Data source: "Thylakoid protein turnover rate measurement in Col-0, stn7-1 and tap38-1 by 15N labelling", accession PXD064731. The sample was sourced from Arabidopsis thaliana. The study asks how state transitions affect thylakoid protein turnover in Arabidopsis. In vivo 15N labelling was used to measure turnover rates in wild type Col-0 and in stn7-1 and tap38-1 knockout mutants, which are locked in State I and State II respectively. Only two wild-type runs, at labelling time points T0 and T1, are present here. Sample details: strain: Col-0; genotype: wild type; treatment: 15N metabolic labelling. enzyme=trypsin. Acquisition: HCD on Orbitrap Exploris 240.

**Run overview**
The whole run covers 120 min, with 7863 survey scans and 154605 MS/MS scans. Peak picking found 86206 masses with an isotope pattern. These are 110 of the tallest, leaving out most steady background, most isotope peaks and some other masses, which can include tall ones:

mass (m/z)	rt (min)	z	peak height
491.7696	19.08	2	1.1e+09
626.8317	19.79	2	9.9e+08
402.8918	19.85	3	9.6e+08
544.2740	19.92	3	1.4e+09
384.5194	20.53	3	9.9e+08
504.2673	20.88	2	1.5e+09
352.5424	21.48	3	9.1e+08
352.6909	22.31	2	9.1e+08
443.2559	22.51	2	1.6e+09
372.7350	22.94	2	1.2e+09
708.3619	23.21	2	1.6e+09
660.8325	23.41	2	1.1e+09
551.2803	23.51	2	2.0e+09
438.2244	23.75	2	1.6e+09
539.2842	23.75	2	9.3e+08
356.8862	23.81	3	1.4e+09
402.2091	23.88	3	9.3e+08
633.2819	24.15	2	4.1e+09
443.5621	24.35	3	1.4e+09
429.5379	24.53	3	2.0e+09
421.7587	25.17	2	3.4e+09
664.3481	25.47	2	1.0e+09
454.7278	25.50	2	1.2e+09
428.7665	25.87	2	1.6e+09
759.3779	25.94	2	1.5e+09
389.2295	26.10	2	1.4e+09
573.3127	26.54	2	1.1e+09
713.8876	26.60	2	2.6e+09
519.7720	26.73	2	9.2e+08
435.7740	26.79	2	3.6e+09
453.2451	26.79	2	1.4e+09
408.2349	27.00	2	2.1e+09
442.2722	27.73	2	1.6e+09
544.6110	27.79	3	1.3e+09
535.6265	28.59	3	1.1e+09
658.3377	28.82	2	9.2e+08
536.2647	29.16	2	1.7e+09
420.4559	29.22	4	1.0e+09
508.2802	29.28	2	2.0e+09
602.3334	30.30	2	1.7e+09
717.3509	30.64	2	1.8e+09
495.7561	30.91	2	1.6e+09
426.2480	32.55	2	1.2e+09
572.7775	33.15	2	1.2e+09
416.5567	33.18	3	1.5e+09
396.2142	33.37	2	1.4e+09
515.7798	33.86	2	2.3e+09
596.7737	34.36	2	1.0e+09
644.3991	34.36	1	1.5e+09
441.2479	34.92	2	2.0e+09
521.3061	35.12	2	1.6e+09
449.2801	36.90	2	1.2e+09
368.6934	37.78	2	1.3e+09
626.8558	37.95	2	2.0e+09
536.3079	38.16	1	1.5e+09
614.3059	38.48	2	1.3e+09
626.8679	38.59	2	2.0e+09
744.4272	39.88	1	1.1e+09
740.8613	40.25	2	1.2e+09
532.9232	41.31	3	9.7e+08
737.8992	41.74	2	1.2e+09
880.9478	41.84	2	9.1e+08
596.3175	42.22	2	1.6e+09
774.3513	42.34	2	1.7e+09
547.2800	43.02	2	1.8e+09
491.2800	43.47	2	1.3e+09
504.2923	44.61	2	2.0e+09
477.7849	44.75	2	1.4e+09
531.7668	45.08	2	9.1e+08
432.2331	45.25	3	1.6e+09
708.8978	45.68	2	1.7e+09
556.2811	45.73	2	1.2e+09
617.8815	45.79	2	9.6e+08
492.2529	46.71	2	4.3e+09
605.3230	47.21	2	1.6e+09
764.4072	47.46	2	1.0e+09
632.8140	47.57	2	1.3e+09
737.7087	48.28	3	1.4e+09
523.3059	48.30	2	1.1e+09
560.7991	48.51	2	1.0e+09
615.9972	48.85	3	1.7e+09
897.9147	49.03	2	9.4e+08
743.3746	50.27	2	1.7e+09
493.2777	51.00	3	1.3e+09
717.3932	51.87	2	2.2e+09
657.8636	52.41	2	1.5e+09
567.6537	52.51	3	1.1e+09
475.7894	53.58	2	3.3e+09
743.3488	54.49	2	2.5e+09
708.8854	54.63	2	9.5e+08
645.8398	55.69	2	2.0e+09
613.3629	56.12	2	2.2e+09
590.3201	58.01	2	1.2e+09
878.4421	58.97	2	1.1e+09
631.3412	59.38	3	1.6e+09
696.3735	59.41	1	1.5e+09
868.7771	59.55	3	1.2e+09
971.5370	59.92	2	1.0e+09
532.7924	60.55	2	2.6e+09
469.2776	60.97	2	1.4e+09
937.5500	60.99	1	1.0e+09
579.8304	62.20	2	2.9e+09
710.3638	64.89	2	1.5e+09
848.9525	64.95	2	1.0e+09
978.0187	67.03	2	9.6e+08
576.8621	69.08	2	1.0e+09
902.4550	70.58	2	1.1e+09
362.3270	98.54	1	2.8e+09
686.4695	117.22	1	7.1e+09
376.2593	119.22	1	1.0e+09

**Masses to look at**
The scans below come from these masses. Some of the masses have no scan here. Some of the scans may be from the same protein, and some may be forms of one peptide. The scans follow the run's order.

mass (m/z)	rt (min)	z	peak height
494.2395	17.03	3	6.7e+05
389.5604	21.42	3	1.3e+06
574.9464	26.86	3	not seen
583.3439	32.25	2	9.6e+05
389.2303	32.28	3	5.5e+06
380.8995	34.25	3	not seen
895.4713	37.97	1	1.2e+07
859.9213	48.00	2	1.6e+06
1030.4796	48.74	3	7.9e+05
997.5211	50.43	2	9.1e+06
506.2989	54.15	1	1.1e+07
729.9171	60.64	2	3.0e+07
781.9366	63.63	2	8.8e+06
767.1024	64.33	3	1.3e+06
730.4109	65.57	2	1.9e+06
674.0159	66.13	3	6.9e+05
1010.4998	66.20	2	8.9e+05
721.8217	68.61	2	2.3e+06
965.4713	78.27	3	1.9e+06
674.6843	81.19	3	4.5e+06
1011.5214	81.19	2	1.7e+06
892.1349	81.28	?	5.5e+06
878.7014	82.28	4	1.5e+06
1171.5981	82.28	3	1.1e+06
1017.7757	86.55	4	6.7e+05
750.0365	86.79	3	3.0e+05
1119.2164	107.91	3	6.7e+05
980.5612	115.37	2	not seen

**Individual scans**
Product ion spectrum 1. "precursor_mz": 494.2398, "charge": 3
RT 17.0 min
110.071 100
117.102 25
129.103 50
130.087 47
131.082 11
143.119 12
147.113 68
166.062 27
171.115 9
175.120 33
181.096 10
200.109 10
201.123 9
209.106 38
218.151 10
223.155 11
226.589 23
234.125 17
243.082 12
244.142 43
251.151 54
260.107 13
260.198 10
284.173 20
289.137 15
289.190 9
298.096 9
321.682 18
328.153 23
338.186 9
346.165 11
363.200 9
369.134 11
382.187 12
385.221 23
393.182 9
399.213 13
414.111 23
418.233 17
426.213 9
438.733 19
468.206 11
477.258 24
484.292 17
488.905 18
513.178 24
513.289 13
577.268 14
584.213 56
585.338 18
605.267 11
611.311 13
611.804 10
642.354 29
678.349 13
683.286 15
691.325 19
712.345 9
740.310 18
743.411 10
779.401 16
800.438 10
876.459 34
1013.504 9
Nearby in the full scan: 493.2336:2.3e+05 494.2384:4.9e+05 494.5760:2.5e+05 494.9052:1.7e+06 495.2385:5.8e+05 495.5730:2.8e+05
Ions assigned: 147.113 = y1, 260.198 = y2, 678.349 = y6, 779.401 = y7, 876.459 = y8, 438.733 = y8++, 1013.504 = y9, 611.311 = y11++, 691.325 = y12++, 260.107 = b2, 468.206 = b4, 605.267 = b5, 129.103 = y1-H2O, 130.087 = y1-NH3, 393.182 = b7-H2O++, 577.268 = a5, 346.165 = int(HAH), 369.134 = int(C[+57.0215]HA), 110.071 = immonium H
Assignment: VC[+57.0215]HAHPTMSEALK [low]; or VC[+57.0215]HAHPTMSEAIK [low]
Mass alone cannot separate the I and L versions.
Source protein: Dihydrolipoyl dehydrogenase 1, mitochondrial (LPD1, Q9M5K3) (or a close relative)

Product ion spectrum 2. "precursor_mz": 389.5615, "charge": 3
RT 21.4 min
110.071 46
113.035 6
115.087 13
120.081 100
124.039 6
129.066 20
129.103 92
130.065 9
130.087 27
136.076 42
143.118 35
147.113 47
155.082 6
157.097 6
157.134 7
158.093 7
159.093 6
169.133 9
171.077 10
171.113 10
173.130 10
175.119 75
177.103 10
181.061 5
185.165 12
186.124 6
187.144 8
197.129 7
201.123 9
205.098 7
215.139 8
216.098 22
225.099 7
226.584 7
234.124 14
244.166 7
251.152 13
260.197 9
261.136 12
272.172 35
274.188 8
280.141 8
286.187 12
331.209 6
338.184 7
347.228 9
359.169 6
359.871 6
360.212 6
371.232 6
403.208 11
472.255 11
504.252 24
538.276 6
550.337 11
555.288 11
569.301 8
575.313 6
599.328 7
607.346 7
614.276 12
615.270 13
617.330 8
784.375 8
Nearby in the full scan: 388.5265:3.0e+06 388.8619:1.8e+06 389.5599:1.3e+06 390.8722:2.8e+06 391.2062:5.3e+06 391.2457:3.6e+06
Ions assigned: 175.119 = y1, 403.208 = y3, 504.252 = y4, 617.330 = y5, 251.152 = b2, 338.184 = b3, 550.337 = b5, 158.093 = y1-NH3, 599.328 = y5-H2O, 110.071 = immonium H
Assignment: LHSLVLTNNR [very high]
Source protein: U2 small nuclear ribonucleoprotein A' (U2A', P43333)

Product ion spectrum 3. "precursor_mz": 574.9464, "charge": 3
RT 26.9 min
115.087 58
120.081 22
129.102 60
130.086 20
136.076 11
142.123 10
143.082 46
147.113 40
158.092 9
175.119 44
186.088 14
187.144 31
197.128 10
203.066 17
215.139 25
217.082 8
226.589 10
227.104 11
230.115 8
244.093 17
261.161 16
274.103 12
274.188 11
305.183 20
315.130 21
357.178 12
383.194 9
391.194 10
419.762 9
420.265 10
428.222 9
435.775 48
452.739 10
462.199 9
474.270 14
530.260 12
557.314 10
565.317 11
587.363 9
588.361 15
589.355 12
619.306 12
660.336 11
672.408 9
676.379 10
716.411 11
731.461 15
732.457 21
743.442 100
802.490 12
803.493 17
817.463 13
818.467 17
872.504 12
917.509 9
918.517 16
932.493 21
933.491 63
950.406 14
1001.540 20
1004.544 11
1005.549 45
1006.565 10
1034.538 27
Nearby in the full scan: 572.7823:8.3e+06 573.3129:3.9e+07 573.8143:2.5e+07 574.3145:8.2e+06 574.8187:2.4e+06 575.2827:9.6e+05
Ions assigned: 175.119 = y1, 391.194 = y3, 619.306 = y5, 950.406 = y8, 660.336 = b6, 158.092 = y1-NH3, 136.076 = immonium Y
Assignment: KPPSYSISDEDLESR [high]
Source protein: GCN5-related N-acetyltransferase 1, chloroplastic (SNAT2, Q9C666)

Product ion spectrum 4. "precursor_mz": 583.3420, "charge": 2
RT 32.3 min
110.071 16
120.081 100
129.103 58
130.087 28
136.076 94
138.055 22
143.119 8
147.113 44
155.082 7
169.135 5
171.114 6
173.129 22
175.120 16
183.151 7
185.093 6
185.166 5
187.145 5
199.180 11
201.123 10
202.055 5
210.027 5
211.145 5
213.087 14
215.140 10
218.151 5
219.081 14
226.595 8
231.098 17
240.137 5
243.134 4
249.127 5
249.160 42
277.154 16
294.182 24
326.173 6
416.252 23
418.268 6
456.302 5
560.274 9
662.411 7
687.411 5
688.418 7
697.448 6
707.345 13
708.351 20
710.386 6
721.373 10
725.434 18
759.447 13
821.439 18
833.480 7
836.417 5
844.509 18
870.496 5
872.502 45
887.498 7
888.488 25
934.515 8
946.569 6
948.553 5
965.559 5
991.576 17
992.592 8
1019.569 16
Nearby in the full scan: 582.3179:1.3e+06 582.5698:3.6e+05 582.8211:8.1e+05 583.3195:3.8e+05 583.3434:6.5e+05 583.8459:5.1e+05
Ions assigned: 147.113 = y1, 294.182 = y2, 710.386 = y6, 965.559 = y8, 201.123 = b2, 725.434 = b7, 872.502 = b8, 1019.569 = b9, 129.103 = y1-H2O, 130.087 = y1-NH3, 277.154 = y2-NH3, 173.129 = a2, 844.509 = a8, 991.576 = a9, 120.081 = immonium F
Assignment: SIVRPTAFFK [very high]
Source protein: Divinyl chlorophyllide a 8-vinyl-reductase, chloroplastic (DVR, Q1H537)

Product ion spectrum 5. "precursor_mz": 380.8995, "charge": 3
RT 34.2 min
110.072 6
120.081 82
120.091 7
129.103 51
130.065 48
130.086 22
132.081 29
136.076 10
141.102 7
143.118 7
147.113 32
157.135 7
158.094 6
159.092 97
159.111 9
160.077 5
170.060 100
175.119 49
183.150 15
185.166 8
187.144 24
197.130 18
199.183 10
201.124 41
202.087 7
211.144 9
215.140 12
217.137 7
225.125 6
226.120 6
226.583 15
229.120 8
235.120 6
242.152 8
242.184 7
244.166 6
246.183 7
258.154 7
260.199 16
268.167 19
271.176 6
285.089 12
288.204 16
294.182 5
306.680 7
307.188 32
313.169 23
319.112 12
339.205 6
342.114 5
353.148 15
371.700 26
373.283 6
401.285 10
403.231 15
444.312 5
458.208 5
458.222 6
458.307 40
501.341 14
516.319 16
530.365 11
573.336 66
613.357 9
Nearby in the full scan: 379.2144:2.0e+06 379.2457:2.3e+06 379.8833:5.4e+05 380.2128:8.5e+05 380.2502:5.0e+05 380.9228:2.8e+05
Ions assigned: 147.113 = y1, 260.199 = y2, 373.283 = y3, 187.144 = y3++, 444.312 = y4, 501.341 = y5, 242.184 = b2, 129.103 = y1-H2O, 130.086 = y1-NH3, 339.205 = b3-H2O, 159.092 = immonium W
Assignment: IKDWPGAILK [very high]
Source protein: Leucine-rich repeat protein contains similarity to elicitor-inducible receptor EIR (Q9LUQ2)

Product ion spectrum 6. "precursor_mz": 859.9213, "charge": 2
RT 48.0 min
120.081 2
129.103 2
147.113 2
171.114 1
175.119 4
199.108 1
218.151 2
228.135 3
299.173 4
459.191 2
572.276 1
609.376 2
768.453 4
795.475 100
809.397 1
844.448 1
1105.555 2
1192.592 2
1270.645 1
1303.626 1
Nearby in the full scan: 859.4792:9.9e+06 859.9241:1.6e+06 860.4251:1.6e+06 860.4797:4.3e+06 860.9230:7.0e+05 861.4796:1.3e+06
Ions assigned: 147.113 = y1, 218.151 = y2, 1270.645 = y11, 809.397 = y14++, 199.108 = b2, 129.103 = y1-H2O, 171.114 = a2, 120.081 = immonium F
Assignment: TPSYGKDTLEDFFAK [high]
Source protein: Divinyl chlorophyllide a 8-vinyl-reductase, chloroplastic (DVR, Q1H537)

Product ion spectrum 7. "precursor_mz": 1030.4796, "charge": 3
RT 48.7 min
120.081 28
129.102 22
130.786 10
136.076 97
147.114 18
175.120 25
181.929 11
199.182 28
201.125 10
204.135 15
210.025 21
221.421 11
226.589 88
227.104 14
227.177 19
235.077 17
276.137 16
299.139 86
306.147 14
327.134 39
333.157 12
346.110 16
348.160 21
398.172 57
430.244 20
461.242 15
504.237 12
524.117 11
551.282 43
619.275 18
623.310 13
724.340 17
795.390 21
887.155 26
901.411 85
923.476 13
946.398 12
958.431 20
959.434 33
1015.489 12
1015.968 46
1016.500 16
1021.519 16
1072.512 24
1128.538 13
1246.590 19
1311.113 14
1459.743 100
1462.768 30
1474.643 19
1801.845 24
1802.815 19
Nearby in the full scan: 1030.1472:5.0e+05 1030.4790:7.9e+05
Ions assigned: 147.114 = y1, 204.135 = y2, 551.282 = y5, 1801.845 = y16, 901.411 = y16++, 1128.538 = y20++, 327.134 = b2, 398.172 = b3, 129.102 = y1-H2O, 299.139 = a2, 306.147 = int(YAA), 348.160 = int(SM[+15.9949]L), 461.242 = int(SM[+15.9949]LI), 136.076 = immonium Y
Assignment: YYAAESM[+15.9949]LILDPETGEYSEEKTPSYGK via the M+2 peak [high]
Source protein: Divinyl chlorophyllide a 8-vinyl-reductase, chloroplastic (DVR, Q1H537)

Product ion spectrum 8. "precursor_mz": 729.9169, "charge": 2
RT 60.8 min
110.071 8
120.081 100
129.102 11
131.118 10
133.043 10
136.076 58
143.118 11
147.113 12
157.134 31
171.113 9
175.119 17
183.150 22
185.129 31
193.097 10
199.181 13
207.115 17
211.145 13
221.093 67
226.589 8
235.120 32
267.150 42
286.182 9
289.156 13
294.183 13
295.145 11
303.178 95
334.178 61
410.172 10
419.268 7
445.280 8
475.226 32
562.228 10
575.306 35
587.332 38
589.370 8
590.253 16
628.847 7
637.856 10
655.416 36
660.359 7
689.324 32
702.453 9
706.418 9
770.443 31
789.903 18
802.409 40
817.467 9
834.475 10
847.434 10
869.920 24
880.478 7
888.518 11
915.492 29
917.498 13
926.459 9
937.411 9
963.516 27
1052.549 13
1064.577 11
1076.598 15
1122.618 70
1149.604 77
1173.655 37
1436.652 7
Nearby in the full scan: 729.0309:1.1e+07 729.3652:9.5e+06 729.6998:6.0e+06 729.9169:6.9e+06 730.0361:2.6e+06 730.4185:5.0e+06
Ions assigned: 147.113 = y1, 294.183 = y2, 706.418 = y6, 834.475 = y7, 963.516 = y8, 1076.598 = y9, 1173.655 = y10, 587.332 = y10++, 637.856 = y11++, 185.129 = b2, 129.102 = y1-H2O, 628.847 = y11-H2O++, 157.134 = a2, 120.081 = immonium F
Assignment: ALTPLEQGEILFK [very high]
Source protein: Divinyl chlorophyllide a 8-vinyl-reductase, chloroplastic (DVR, Q1H537)

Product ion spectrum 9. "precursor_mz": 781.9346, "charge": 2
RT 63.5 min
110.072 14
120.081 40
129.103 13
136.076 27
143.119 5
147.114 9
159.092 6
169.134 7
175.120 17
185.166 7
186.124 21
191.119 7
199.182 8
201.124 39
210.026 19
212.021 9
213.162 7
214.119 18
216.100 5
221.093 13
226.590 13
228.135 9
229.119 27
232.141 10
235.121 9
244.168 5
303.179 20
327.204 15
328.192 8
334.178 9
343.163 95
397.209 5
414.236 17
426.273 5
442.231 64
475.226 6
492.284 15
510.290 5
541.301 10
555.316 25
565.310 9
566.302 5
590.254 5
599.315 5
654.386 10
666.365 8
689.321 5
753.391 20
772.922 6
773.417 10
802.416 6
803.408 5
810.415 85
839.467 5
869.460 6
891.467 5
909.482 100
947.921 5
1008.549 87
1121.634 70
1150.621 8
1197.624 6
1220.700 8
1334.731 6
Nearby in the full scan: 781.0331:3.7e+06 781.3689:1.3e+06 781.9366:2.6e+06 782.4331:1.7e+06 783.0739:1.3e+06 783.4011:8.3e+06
Ions assigned: 175.120 = y1, 232.141 = y2, 565.310 = y5, 666.365 = y6, 753.391 = y7, 810.415 = y8, 909.482 = y9, 1008.549 = y10, 1121.634 = y11, 1220.700 = y12, 229.119 = b2, 343.163 = b3, 442.231 = b4, 555.316 = b5, 654.386 = b6, 891.467 = y9-H2O, 201.124 = a2, 414.236 = a4, 772.922 = parent-H2O++, 773.417 = parent-NH3++, 185.166 = int(VL-CO), 186.124 = int(NV-CO), 213.162 = int(VL), 214.119 = int(NV), 221.093 = int(GY), 228.135 = int(IN), 327.204 = int(INV), 334.178 = int(GYI), 426.273 = int(NVLV), 136.076 = immonium Y
Assignment: DINVLVVGSTGYIGR [very high]
Source protein: Divinyl chlorophyllide a 8-vinyl-reductase, chloroplastic (DVR, Q1H537)

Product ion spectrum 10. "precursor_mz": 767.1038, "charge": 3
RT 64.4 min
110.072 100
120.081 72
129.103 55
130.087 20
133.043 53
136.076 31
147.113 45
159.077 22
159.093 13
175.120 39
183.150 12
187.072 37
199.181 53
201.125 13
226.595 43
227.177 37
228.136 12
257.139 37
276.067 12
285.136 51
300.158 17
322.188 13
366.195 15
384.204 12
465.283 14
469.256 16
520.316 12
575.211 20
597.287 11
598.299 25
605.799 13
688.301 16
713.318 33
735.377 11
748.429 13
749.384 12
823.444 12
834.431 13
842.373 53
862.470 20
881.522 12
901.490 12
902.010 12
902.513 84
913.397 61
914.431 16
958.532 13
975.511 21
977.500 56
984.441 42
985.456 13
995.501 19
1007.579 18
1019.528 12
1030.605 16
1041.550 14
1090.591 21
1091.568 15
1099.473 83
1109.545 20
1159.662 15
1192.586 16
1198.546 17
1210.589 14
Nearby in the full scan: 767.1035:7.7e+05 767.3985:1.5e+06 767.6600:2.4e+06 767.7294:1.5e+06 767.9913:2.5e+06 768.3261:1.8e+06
Ions assigned: 175.120 = y1, 902.513 = y7, 1030.605 = y8, 901.490 = y15++, 1007.579 = y17++, 285.136 = b2, 384.204 = b3, 881.522 = b8, 1041.550 = b9, 366.195 = b3-H2O, 257.139 = a2, 110.072 = immonium H, 120.081 = immonium F, 133.043 = immonium C(cam)
Assignment: HFVLLSAIC[+57.0215]VQKPLLEFQR via the M+1 peak [high]
Source protein: Divinyl chlorophyllide a 8-vinyl-reductase, chloroplastic (DVR, Q1H537)

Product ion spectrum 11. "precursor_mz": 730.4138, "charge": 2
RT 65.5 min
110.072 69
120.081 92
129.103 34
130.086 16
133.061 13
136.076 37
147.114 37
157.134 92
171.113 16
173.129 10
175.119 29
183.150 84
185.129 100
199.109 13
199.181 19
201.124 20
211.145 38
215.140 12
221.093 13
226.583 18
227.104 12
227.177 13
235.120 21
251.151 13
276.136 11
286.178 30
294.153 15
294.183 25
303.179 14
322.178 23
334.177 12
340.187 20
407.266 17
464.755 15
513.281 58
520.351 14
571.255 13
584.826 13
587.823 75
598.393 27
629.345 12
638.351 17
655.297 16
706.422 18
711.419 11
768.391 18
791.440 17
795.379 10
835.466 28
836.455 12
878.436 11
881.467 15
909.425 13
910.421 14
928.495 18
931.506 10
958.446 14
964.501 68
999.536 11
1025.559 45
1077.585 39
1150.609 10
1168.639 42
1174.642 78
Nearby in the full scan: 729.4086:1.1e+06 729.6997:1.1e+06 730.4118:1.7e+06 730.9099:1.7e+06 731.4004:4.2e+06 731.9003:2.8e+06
Compared with scan 8, this peptide measures about 0.99 Da heavier. The peaks in common include scan 8's b2, y1, y2 and y6. Moved by the same mass, divided by the ion's charge: scan 8's y7 to 835.466, y8 to 964.501, y9 to 1077.585, y10 to 1174.642, y10++ to 587.823.
Ions assigned: 147.114 = y1, 294.183 = y2, 407.266 = y3, 520.351 = y4, 706.422 = y6, 835.466 = y7, 964.501 = y8, 1077.585 = y9, 1174.642 = y10, 587.823 = y10++, 638.351 = y11++, 185.129 = b2, 286.178 = b3, 129.103 = y1-H2O, 130.086 = y1-NH3, 629.345 = y11-H2O++, 157.134 = a2, 171.113 = int(TP-CO), 183.150 = int(PL-CO), 199.109 = int(TP), 199.181 = int(IL-CO), 211.145 = int(PL), 215.140 = int(LT), 227.177 = int(IL), 322.178 = int(PLE-H2O), 340.187 = int(PLE), 655.297 = int(PLEQ[+0.9840]GE), 120.081 = immonium F
Assignment: ALTPLEQ[+0.9840]GEILFK [very high]
Source protein: Divinyl chlorophyllide a 8-vinyl-reductase, chloroplastic (DVR, Q1H537)

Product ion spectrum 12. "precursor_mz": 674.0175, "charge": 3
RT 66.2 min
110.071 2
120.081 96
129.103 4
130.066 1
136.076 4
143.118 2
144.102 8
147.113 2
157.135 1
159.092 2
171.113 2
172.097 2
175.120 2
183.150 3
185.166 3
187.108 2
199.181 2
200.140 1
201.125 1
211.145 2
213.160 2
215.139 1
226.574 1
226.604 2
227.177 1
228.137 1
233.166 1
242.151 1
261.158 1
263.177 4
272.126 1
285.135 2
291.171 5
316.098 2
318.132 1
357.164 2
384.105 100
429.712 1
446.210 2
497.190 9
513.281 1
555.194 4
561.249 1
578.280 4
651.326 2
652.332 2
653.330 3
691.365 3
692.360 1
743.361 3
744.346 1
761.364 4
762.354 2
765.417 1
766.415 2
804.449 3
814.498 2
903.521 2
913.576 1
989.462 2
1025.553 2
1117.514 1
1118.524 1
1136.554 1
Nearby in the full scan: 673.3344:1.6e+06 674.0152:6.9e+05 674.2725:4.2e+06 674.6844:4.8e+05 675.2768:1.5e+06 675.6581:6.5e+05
Ions assigned: 147.113 = y1, 578.280 = y5, 691.365 = y6, 804.449 = y7, 903.521 = y8, 285.135 = b2, 561.249 = b4, 761.364 = b6, 429.712 = b7++, 989.462 = b8, 1117.514 = b9, 129.103 = y1-H2O, 743.361 = b6-H2O, 110.071 = immonium H, 120.081 = immonium F, 1118.524 = b9 isotope
Assignment: FHFELSPMQVLITENSK [very high]
Source protein: Protein disulfide-isomerase 5-4 (PDIL5-4, Q9T042)

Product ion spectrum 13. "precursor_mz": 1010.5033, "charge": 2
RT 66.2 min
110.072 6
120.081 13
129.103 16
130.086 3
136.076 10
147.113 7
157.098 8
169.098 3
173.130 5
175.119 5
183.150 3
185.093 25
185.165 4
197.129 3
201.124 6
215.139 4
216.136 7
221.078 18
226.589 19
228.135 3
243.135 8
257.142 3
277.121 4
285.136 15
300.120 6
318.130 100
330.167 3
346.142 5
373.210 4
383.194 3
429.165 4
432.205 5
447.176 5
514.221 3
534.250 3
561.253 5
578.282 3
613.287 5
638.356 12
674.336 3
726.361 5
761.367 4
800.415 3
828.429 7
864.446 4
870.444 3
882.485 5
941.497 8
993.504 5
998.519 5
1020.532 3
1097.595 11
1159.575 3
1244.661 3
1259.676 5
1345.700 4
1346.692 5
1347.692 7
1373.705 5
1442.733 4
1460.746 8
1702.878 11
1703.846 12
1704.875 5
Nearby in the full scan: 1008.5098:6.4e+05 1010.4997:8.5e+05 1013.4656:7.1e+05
The same neutral mass as scan 12, at another charge and at about the same time. Recurring here: scan 12's b2, b4, b6, y1 and y5.
Ions assigned: 147.113 = y1, 578.282 = y5, 1259.676 = y11, 1346.692 = y12, 285.136 = b2, 432.205 = b3, 561.253 = b4, 674.336 = b5, 761.367 = b6, 129.103 = y1-H2O, 130.086 = y1-NH3, 216.136 = y2-H2O, 257.142 = a2, 110.072 = immonium H, 120.081 = immonium F, 1347.692 = y12 isotope
Assignment: FHFELSPMQVLITENSK [high]
Source protein: Protein disulfide-isomerase 5-4 (PDIL5-4, Q9T042)

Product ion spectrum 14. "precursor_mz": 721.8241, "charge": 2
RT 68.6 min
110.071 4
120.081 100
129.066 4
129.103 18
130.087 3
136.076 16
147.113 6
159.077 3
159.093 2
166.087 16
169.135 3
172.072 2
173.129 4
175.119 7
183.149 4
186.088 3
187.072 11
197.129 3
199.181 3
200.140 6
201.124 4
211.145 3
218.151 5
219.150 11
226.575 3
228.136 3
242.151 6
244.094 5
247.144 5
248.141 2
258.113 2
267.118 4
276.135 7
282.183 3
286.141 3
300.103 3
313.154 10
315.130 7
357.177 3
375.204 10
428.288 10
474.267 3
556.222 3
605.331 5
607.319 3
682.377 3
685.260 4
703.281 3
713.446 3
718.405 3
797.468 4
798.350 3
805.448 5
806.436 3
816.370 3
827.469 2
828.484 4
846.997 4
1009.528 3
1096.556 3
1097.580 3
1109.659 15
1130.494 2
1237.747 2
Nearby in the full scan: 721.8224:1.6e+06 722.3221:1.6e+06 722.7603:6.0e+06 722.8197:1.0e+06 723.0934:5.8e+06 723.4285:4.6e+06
Ions assigned: 166.087 = y1, 313.154 = y2, 187.072 = b2, 703.281 = b7, 816.370 = b8, 1130.494 = b11, 300.103 = b3-H2O, 556.222 = b6-H2O, 685.260 = b7-H2O, 798.350 = b8-H2O, 159.077 = a2, 315.130 = int(GQE), 120.081 = immonium F
Assignment: EGMAGQELGEQFF [high]
Source protein: Divinyl chlorophyllide a 8-vinyl-reductase, chloroplastic (DVR, Q1H537)

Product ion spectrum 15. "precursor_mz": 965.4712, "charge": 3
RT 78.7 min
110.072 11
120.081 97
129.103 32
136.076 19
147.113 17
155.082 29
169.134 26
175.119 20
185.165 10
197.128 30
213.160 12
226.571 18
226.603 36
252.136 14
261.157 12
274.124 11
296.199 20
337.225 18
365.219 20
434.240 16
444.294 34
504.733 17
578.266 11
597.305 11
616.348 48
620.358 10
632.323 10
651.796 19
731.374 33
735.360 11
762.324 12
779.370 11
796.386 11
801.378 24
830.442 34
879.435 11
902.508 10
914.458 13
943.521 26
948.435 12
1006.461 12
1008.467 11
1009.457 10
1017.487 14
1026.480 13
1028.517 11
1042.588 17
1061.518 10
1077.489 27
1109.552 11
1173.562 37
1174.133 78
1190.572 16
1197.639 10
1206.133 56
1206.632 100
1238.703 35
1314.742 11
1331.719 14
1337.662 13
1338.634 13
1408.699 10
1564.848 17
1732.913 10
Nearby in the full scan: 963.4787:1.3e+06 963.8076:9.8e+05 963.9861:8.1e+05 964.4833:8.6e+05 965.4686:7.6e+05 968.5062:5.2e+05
Ions assigned: 147.113 = y1, 261.157 = y2, 632.323 = y5, 1006.461 = y8, 1077.489 = y9, 1190.572 = y10, 1337.662 = y11, 1408.699 = y12, 1026.480 = y18++, 274.124 = b2, 651.796 = b11++, 779.370 = b14++, 129.103 = y1-H2O, 1173.562 = y10-NH3, 1017.487 = y18-H2O++, 120.081 = immonium F
Assignment: LC[+57.0215]AC[+57.0215]KPISEQDLAAFIADC[+57.0215]VLEENK [high]
Source protein: Divinyl chlorophyllide a 8-vinyl-reductase, chloroplastic (DVR, Q1H537)

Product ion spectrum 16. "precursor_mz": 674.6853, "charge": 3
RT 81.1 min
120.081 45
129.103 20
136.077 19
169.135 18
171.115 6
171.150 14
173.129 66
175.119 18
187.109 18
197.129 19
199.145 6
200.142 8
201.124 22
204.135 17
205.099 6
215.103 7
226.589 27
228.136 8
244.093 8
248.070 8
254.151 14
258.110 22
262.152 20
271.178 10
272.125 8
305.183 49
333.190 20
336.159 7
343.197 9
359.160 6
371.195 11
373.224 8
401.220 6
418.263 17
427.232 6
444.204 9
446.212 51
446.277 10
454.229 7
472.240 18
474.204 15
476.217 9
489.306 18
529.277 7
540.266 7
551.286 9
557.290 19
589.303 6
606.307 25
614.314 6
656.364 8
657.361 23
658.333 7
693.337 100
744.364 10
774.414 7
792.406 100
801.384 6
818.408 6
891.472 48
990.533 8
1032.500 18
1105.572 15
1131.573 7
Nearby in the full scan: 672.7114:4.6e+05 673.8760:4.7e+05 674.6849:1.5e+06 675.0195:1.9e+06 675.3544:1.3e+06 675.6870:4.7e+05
Ions assigned: 175.119 = y1, 262.152 = y2, 333.190 = y3, 446.277 = y4, 606.307 = y5, 693.337 = y6, 792.406 = y7, 891.472 = y8, 990.533 = y9, 1105.572 = y10, 201.124 = b2, 444.204 = b4, 557.290 = b5, 614.314 = b6, 818.408 = b8, 1032.500 = b10, 1131.573 = b11, 540.266 = b5-NH3, 744.364 = b7-NH3, 801.384 = b8-NH3, 173.129 = a2, 171.115 = int(LG), 171.150 = int(VV-CO), 187.109 = int(VS), 199.145 = int(VV), 200.142 = int(NL-CO), 205.099 = int(GF), 215.103 = int(VD), 228.136 = int(NL), 244.093 = int(EN), 248.070 = int(SC[+57.0215]), 272.125 = int(GVD), 371.195 = int(GVDV), 446.212 = int(VVSC[+57.0215]), 120.081 = immonium F
Assignment: SIENLGFGVDVVVSC[+57.0215]LASR [very high]
Source protein: Divinyl chlorophyllide a 8-vinyl-reductase, chloroplastic (DVR, Q1H537)

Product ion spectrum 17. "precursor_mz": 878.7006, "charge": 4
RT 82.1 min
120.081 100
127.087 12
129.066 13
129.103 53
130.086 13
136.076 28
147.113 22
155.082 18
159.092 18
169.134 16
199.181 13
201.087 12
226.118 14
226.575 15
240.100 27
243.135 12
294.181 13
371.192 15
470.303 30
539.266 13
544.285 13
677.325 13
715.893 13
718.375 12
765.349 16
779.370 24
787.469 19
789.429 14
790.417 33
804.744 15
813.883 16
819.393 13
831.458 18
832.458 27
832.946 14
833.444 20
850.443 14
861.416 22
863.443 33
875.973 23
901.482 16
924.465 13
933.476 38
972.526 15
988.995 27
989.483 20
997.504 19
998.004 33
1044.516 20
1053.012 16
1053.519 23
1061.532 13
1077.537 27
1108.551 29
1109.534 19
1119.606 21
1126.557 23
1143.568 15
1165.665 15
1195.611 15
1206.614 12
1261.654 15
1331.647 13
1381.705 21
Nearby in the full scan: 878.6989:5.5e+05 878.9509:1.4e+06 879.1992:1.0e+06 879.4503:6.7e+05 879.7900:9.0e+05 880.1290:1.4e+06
Ions assigned: 147.113 = y1, 294.181 = y2, 1165.665 = y10, 832.458 = y14++, 875.973 = y15++, 933.476 = y16++, 997.504 = y17++, 1061.532 = y18++, 718.375 = b6, 831.458 = b7, 1077.537 = b9, 539.266 = b9++, 1261.654 = b11, 129.103 = y1-H2O, 130.086 = y1-NH3, 924.465 = y16-H2O++, 988.995 = y17-NH3++, 1053.012 = y18-NH3++, 120.081 = immonium F, 136.076 = immonium Y, 998.004 = y17++ isotope, 1053.519 = y18-NH3++ isotope
Assignment: LKFEAELMDLAEQQDSSFTYSIVRPTAFFK [high]
Source protein: Divinyl chlorophyllide a 8-vinyl-reductase, chloroplastic (DVR, Q1H537)

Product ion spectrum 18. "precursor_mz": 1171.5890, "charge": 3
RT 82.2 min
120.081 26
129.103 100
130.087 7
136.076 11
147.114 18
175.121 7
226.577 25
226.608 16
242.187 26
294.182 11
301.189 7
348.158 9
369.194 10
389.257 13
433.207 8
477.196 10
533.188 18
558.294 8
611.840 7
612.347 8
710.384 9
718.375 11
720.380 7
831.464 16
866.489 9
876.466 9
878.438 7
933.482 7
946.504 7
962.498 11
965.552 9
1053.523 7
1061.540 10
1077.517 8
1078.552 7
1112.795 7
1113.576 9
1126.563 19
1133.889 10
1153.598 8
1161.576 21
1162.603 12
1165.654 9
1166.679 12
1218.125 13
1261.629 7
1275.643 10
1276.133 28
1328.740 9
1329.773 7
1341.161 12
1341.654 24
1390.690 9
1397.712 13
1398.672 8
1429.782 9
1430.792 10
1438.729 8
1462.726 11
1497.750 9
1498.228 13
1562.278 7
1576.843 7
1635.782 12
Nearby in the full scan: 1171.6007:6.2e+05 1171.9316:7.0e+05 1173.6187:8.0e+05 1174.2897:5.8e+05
Ions assigned: 147.114 = y1, 294.182 = y2, 710.384 = y6, 866.489 = y7, 965.552 = y8, 1165.654 = y10, 1328.740 = y11, 1429.782 = y12, 1576.843 = y13, 933.482 = y16++, 1061.540 = y18++, 1161.576 = y20++, 1218.125 = y21++, 1275.643 = y22++, 1341.161 = y23++, 1397.712 = y24++, 1497.750 = y26++, 1562.278 = y27++, 1635.782 = y28++, 242.187 = b2, 389.257 = b3, 718.375 = b6, 831.464 = b7, 962.498 = b8, 1077.517 = b9, 1261.629 = b11, 1390.690 = b12, 129.103 = y1-H2O, 130.087 = y1-NH3, 348.158 = int(FEA), 477.196 = int(FEAE), 120.081 = immonium F, 136.076 = immonium Y, 1341.654 = y23++ isotope, 1430.792 = y12 isotope
Assignment: LKFEAELMDLAEQQDSSFTYSIVRPTAFFK via the M+1 peak [very high]
Source protein: Divinyl chlorophyllide a 8-vinyl-reductase, chloroplastic (DVR, Q1H537)

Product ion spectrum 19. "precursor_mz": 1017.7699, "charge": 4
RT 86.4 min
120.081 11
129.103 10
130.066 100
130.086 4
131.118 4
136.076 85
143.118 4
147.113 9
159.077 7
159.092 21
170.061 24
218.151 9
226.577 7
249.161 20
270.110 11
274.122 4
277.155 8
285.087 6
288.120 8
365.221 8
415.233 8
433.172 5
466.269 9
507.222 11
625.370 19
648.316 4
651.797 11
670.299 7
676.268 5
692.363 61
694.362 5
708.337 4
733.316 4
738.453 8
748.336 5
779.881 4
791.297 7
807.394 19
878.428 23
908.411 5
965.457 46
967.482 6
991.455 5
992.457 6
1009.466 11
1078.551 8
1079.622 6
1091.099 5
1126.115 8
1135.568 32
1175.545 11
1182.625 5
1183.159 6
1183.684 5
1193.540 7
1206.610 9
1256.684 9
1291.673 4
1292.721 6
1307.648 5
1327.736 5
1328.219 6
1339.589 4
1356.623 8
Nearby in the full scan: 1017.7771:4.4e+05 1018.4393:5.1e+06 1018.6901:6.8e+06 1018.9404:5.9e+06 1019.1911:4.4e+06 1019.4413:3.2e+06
Relative to scan 15, this peptide measures about 1173.66 Da heavier. Shared peaks include that scan's b2, b11++ and y1.
Ions assigned: 147.113 = y1, 415.233 = y5, 625.370 = y7, 738.453 = y8, 1079.622 = y11, 1182.625 = y22++, 1291.673 = y24++, 274.122 = b2, 651.797 = b11++, 708.337 = b12++, 129.103 = y1-H2O, 130.086 = y1-NH3, 120.081 = immonium F
Assignment: LC[+57.0215]AC[+57.0215]KPISEQDLAAFIADC[+57.0215]VLEENKINQVLPIGGPGK [high]
Source protein: Divinyl chlorophyllide a 8-vinyl-reductase, chloroplastic (DVR, Q1H537)

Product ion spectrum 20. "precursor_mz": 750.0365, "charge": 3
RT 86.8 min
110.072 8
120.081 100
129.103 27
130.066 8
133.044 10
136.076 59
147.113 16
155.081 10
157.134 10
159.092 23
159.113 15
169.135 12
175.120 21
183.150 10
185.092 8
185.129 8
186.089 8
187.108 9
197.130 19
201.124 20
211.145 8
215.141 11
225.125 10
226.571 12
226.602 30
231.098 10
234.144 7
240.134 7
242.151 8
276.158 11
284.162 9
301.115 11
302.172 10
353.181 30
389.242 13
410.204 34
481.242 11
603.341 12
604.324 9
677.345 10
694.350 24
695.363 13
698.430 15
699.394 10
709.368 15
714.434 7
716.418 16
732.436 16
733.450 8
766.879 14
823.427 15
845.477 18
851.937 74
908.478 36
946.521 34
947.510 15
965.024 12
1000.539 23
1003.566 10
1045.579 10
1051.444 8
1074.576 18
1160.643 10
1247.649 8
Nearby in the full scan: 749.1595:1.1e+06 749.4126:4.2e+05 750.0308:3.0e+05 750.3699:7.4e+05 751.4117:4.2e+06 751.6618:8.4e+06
Ions assigned: 147.113 = y1, 276.158 = y2, 389.242 = y3, 603.341 = y5, 302.172 = y5++, 716.418 = y6, 845.477 = y7, 946.521 = y8, 1045.579 = y9, 1247.649 = y11, 225.125 = b2, 353.181 = b3, 410.204 = b4, 481.242 = b5, 694.350 = b7, 129.103 = y1-H2O, 130.066 = y2-NH3++, 699.394 = y6-NH3, 197.130 = a2, 120.081 = immonium F, 133.044 = immonium C(cam)
Assignment: [-17.0265]-QLQGANVC[+57.0215]FSDVTELDVLEK [very high]
Source protein: Divinyl chlorophyllide a 8-vinyl-reductase, chloroplastic (DVR, Q1H537)

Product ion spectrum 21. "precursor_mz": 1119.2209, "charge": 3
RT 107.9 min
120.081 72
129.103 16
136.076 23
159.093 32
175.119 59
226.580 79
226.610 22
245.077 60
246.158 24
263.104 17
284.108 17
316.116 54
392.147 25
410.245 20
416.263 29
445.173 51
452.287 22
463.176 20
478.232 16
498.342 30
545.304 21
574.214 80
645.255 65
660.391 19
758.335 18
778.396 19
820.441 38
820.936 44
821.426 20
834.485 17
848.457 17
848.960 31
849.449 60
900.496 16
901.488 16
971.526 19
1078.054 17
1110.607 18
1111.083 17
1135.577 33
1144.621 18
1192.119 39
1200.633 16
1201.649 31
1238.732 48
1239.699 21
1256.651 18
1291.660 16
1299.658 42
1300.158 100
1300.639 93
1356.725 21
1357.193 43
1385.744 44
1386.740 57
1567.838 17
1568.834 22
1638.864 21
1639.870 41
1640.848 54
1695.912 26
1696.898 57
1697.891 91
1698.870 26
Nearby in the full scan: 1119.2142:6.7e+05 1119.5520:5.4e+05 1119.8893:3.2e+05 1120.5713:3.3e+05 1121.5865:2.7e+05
Ions assigned: 175.119 = y1, 660.391 = y5, 1567.838 = y13, 1696.898 = y14, 848.960 = y14++, 1299.658 = y22++, 445.173 = b4, 574.214 = b5, 645.255 = b6, 758.335 = b7, 316.116 = int(DEA), 392.147 = int(FDE), 120.081 = immonium F, 136.076 = immonium Y, 1300.158 = y22++ isotope, 1568.834 = y13 isotope, 1697.891 = y14 isotope
Assignment: [-17.0265]-QAFDEAISELDTLNEESYKDSTLIMQLLR [high]
Source protein: 14-3-3-like protein GF14 mu (GRF9, Q96299)

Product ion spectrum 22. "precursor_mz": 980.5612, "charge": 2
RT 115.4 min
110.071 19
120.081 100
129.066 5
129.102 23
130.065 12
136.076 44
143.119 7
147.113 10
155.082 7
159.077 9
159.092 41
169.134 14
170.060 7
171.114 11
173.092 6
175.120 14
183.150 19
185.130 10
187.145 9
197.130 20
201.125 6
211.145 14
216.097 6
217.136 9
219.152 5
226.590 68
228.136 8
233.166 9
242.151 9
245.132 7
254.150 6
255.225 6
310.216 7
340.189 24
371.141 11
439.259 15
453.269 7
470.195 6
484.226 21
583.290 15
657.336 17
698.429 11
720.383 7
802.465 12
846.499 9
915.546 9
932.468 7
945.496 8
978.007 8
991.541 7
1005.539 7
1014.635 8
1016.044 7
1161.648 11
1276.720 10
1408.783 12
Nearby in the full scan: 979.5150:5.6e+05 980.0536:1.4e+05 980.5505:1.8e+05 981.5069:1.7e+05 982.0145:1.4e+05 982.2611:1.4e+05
Ions assigned: 147.113 = y1, 802.465 = y8, 915.546 = y9, 1014.635 = y10, 1276.720 = y12, 197.130 = b2, 310.216 = b3, 439.259 = b4, 945.496 = b8, 129.102 = y1-H2O, 201.125 = y2-NH3, 1408.783 = b13-H2O, 169.134 = a2, 340.189 = int(PIE), 120.081 = immonium F
Assignment: VPIEIMDFVIGVLDSIAK via the M+1 peak [high]
Source protein: Divinyl chlorophyllide a 8-vinyl-reductase, chloroplastic (DVR, Q1H537)

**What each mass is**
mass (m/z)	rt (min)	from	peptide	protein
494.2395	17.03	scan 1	VC[+57.0215]HAHPTMSEALK (I or L uncertain)	LPD1 (or a close relative)
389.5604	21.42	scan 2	LHSLVLTNNR	U2A'
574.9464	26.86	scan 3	KPPSYSISDEDLESR	SNAT2
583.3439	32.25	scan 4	SIVRPTAFFK	DVR
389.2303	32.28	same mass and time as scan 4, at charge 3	SIVRPTAFFK	DVR
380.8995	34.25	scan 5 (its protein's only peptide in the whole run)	IKDWPGAILK	Leucine-rich repeat protein contains similarity to elicitor-inducible receptor EIR (Q9LUQ2) (rests on one peptide)
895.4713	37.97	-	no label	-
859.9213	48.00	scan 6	TPSYGKDTLEDFFAK	DVR
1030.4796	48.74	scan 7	YYAAESM[+15.9949]LILDPETGEYSEEKTPSYGK via the M+2 peak	DVR
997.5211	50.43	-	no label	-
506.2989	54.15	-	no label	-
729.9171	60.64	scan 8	ALTPLEQGEILFK	DVR
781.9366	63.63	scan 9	DINVLVVGSTGYIGR	DVR
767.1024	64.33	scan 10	HFVLLSAIC[+57.0215]VQKPLLEFQR via the M+1 peak	DVR
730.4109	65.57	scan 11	ALTPLEQ[+0.9840]GEILFK	DVR
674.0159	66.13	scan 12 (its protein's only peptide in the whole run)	FHFELSPMQVLITENSK	PDIL5-4 (rests on one peptide)
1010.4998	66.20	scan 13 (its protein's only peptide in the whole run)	FHFELSPMQVLITENSK	PDIL5-4 (rests on one peptide)
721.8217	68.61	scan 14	EGMAGQELGEQFF	DVR
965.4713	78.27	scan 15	LC[+57.0215]AC[+57.0215]KPISEQDLAAFIADC[+57.0215]VLEENK	DVR
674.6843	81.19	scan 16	SIENLGFGVDVVVSC[+57.0215]LASR	DVR
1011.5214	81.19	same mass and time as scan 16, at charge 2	SIENLGFGVDVVVSC[+57.0215]LASR	DVR
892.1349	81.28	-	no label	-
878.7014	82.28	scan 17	LKFEAELMDLAEQQDSSFTYSIVRPTAFFK	DVR
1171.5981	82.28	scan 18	LKFEAELMDLAEQQDSSFTYSIVRPTAFFK via the M+1 peak	DVR
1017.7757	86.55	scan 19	LC[+57.0215]AC[+57.0215]KPISEQDLAAFIADC[+57.0215]VLEENKINQVLPIGGPGK	DVR
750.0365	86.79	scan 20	[-17.0265]-QLQGANVC[+57.0215]FSDVTELDVLEK	DVR
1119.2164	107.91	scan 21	[-17.0265]-QAFDEAISELDTLNEESYKDSTLIMQLLR	GRF9
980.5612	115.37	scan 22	VPIEIMDFVIGVLDSIAK via the M+1 peak	DVR

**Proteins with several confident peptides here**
- Scans 4, 6, 7, 8, 9, 10, 11, 14, 15, 16, 17, 18, 19, 20 and 22: 13 peptides of Divinyl chlorophyllide a 8-vinyl-reductase, chloroplastic (DVR, Q1H537). These scans cover residues 83-97, 132-170, 199-217, 220-249, 272-321, 332-349, 366-401 and 405-417 of its 417 residues.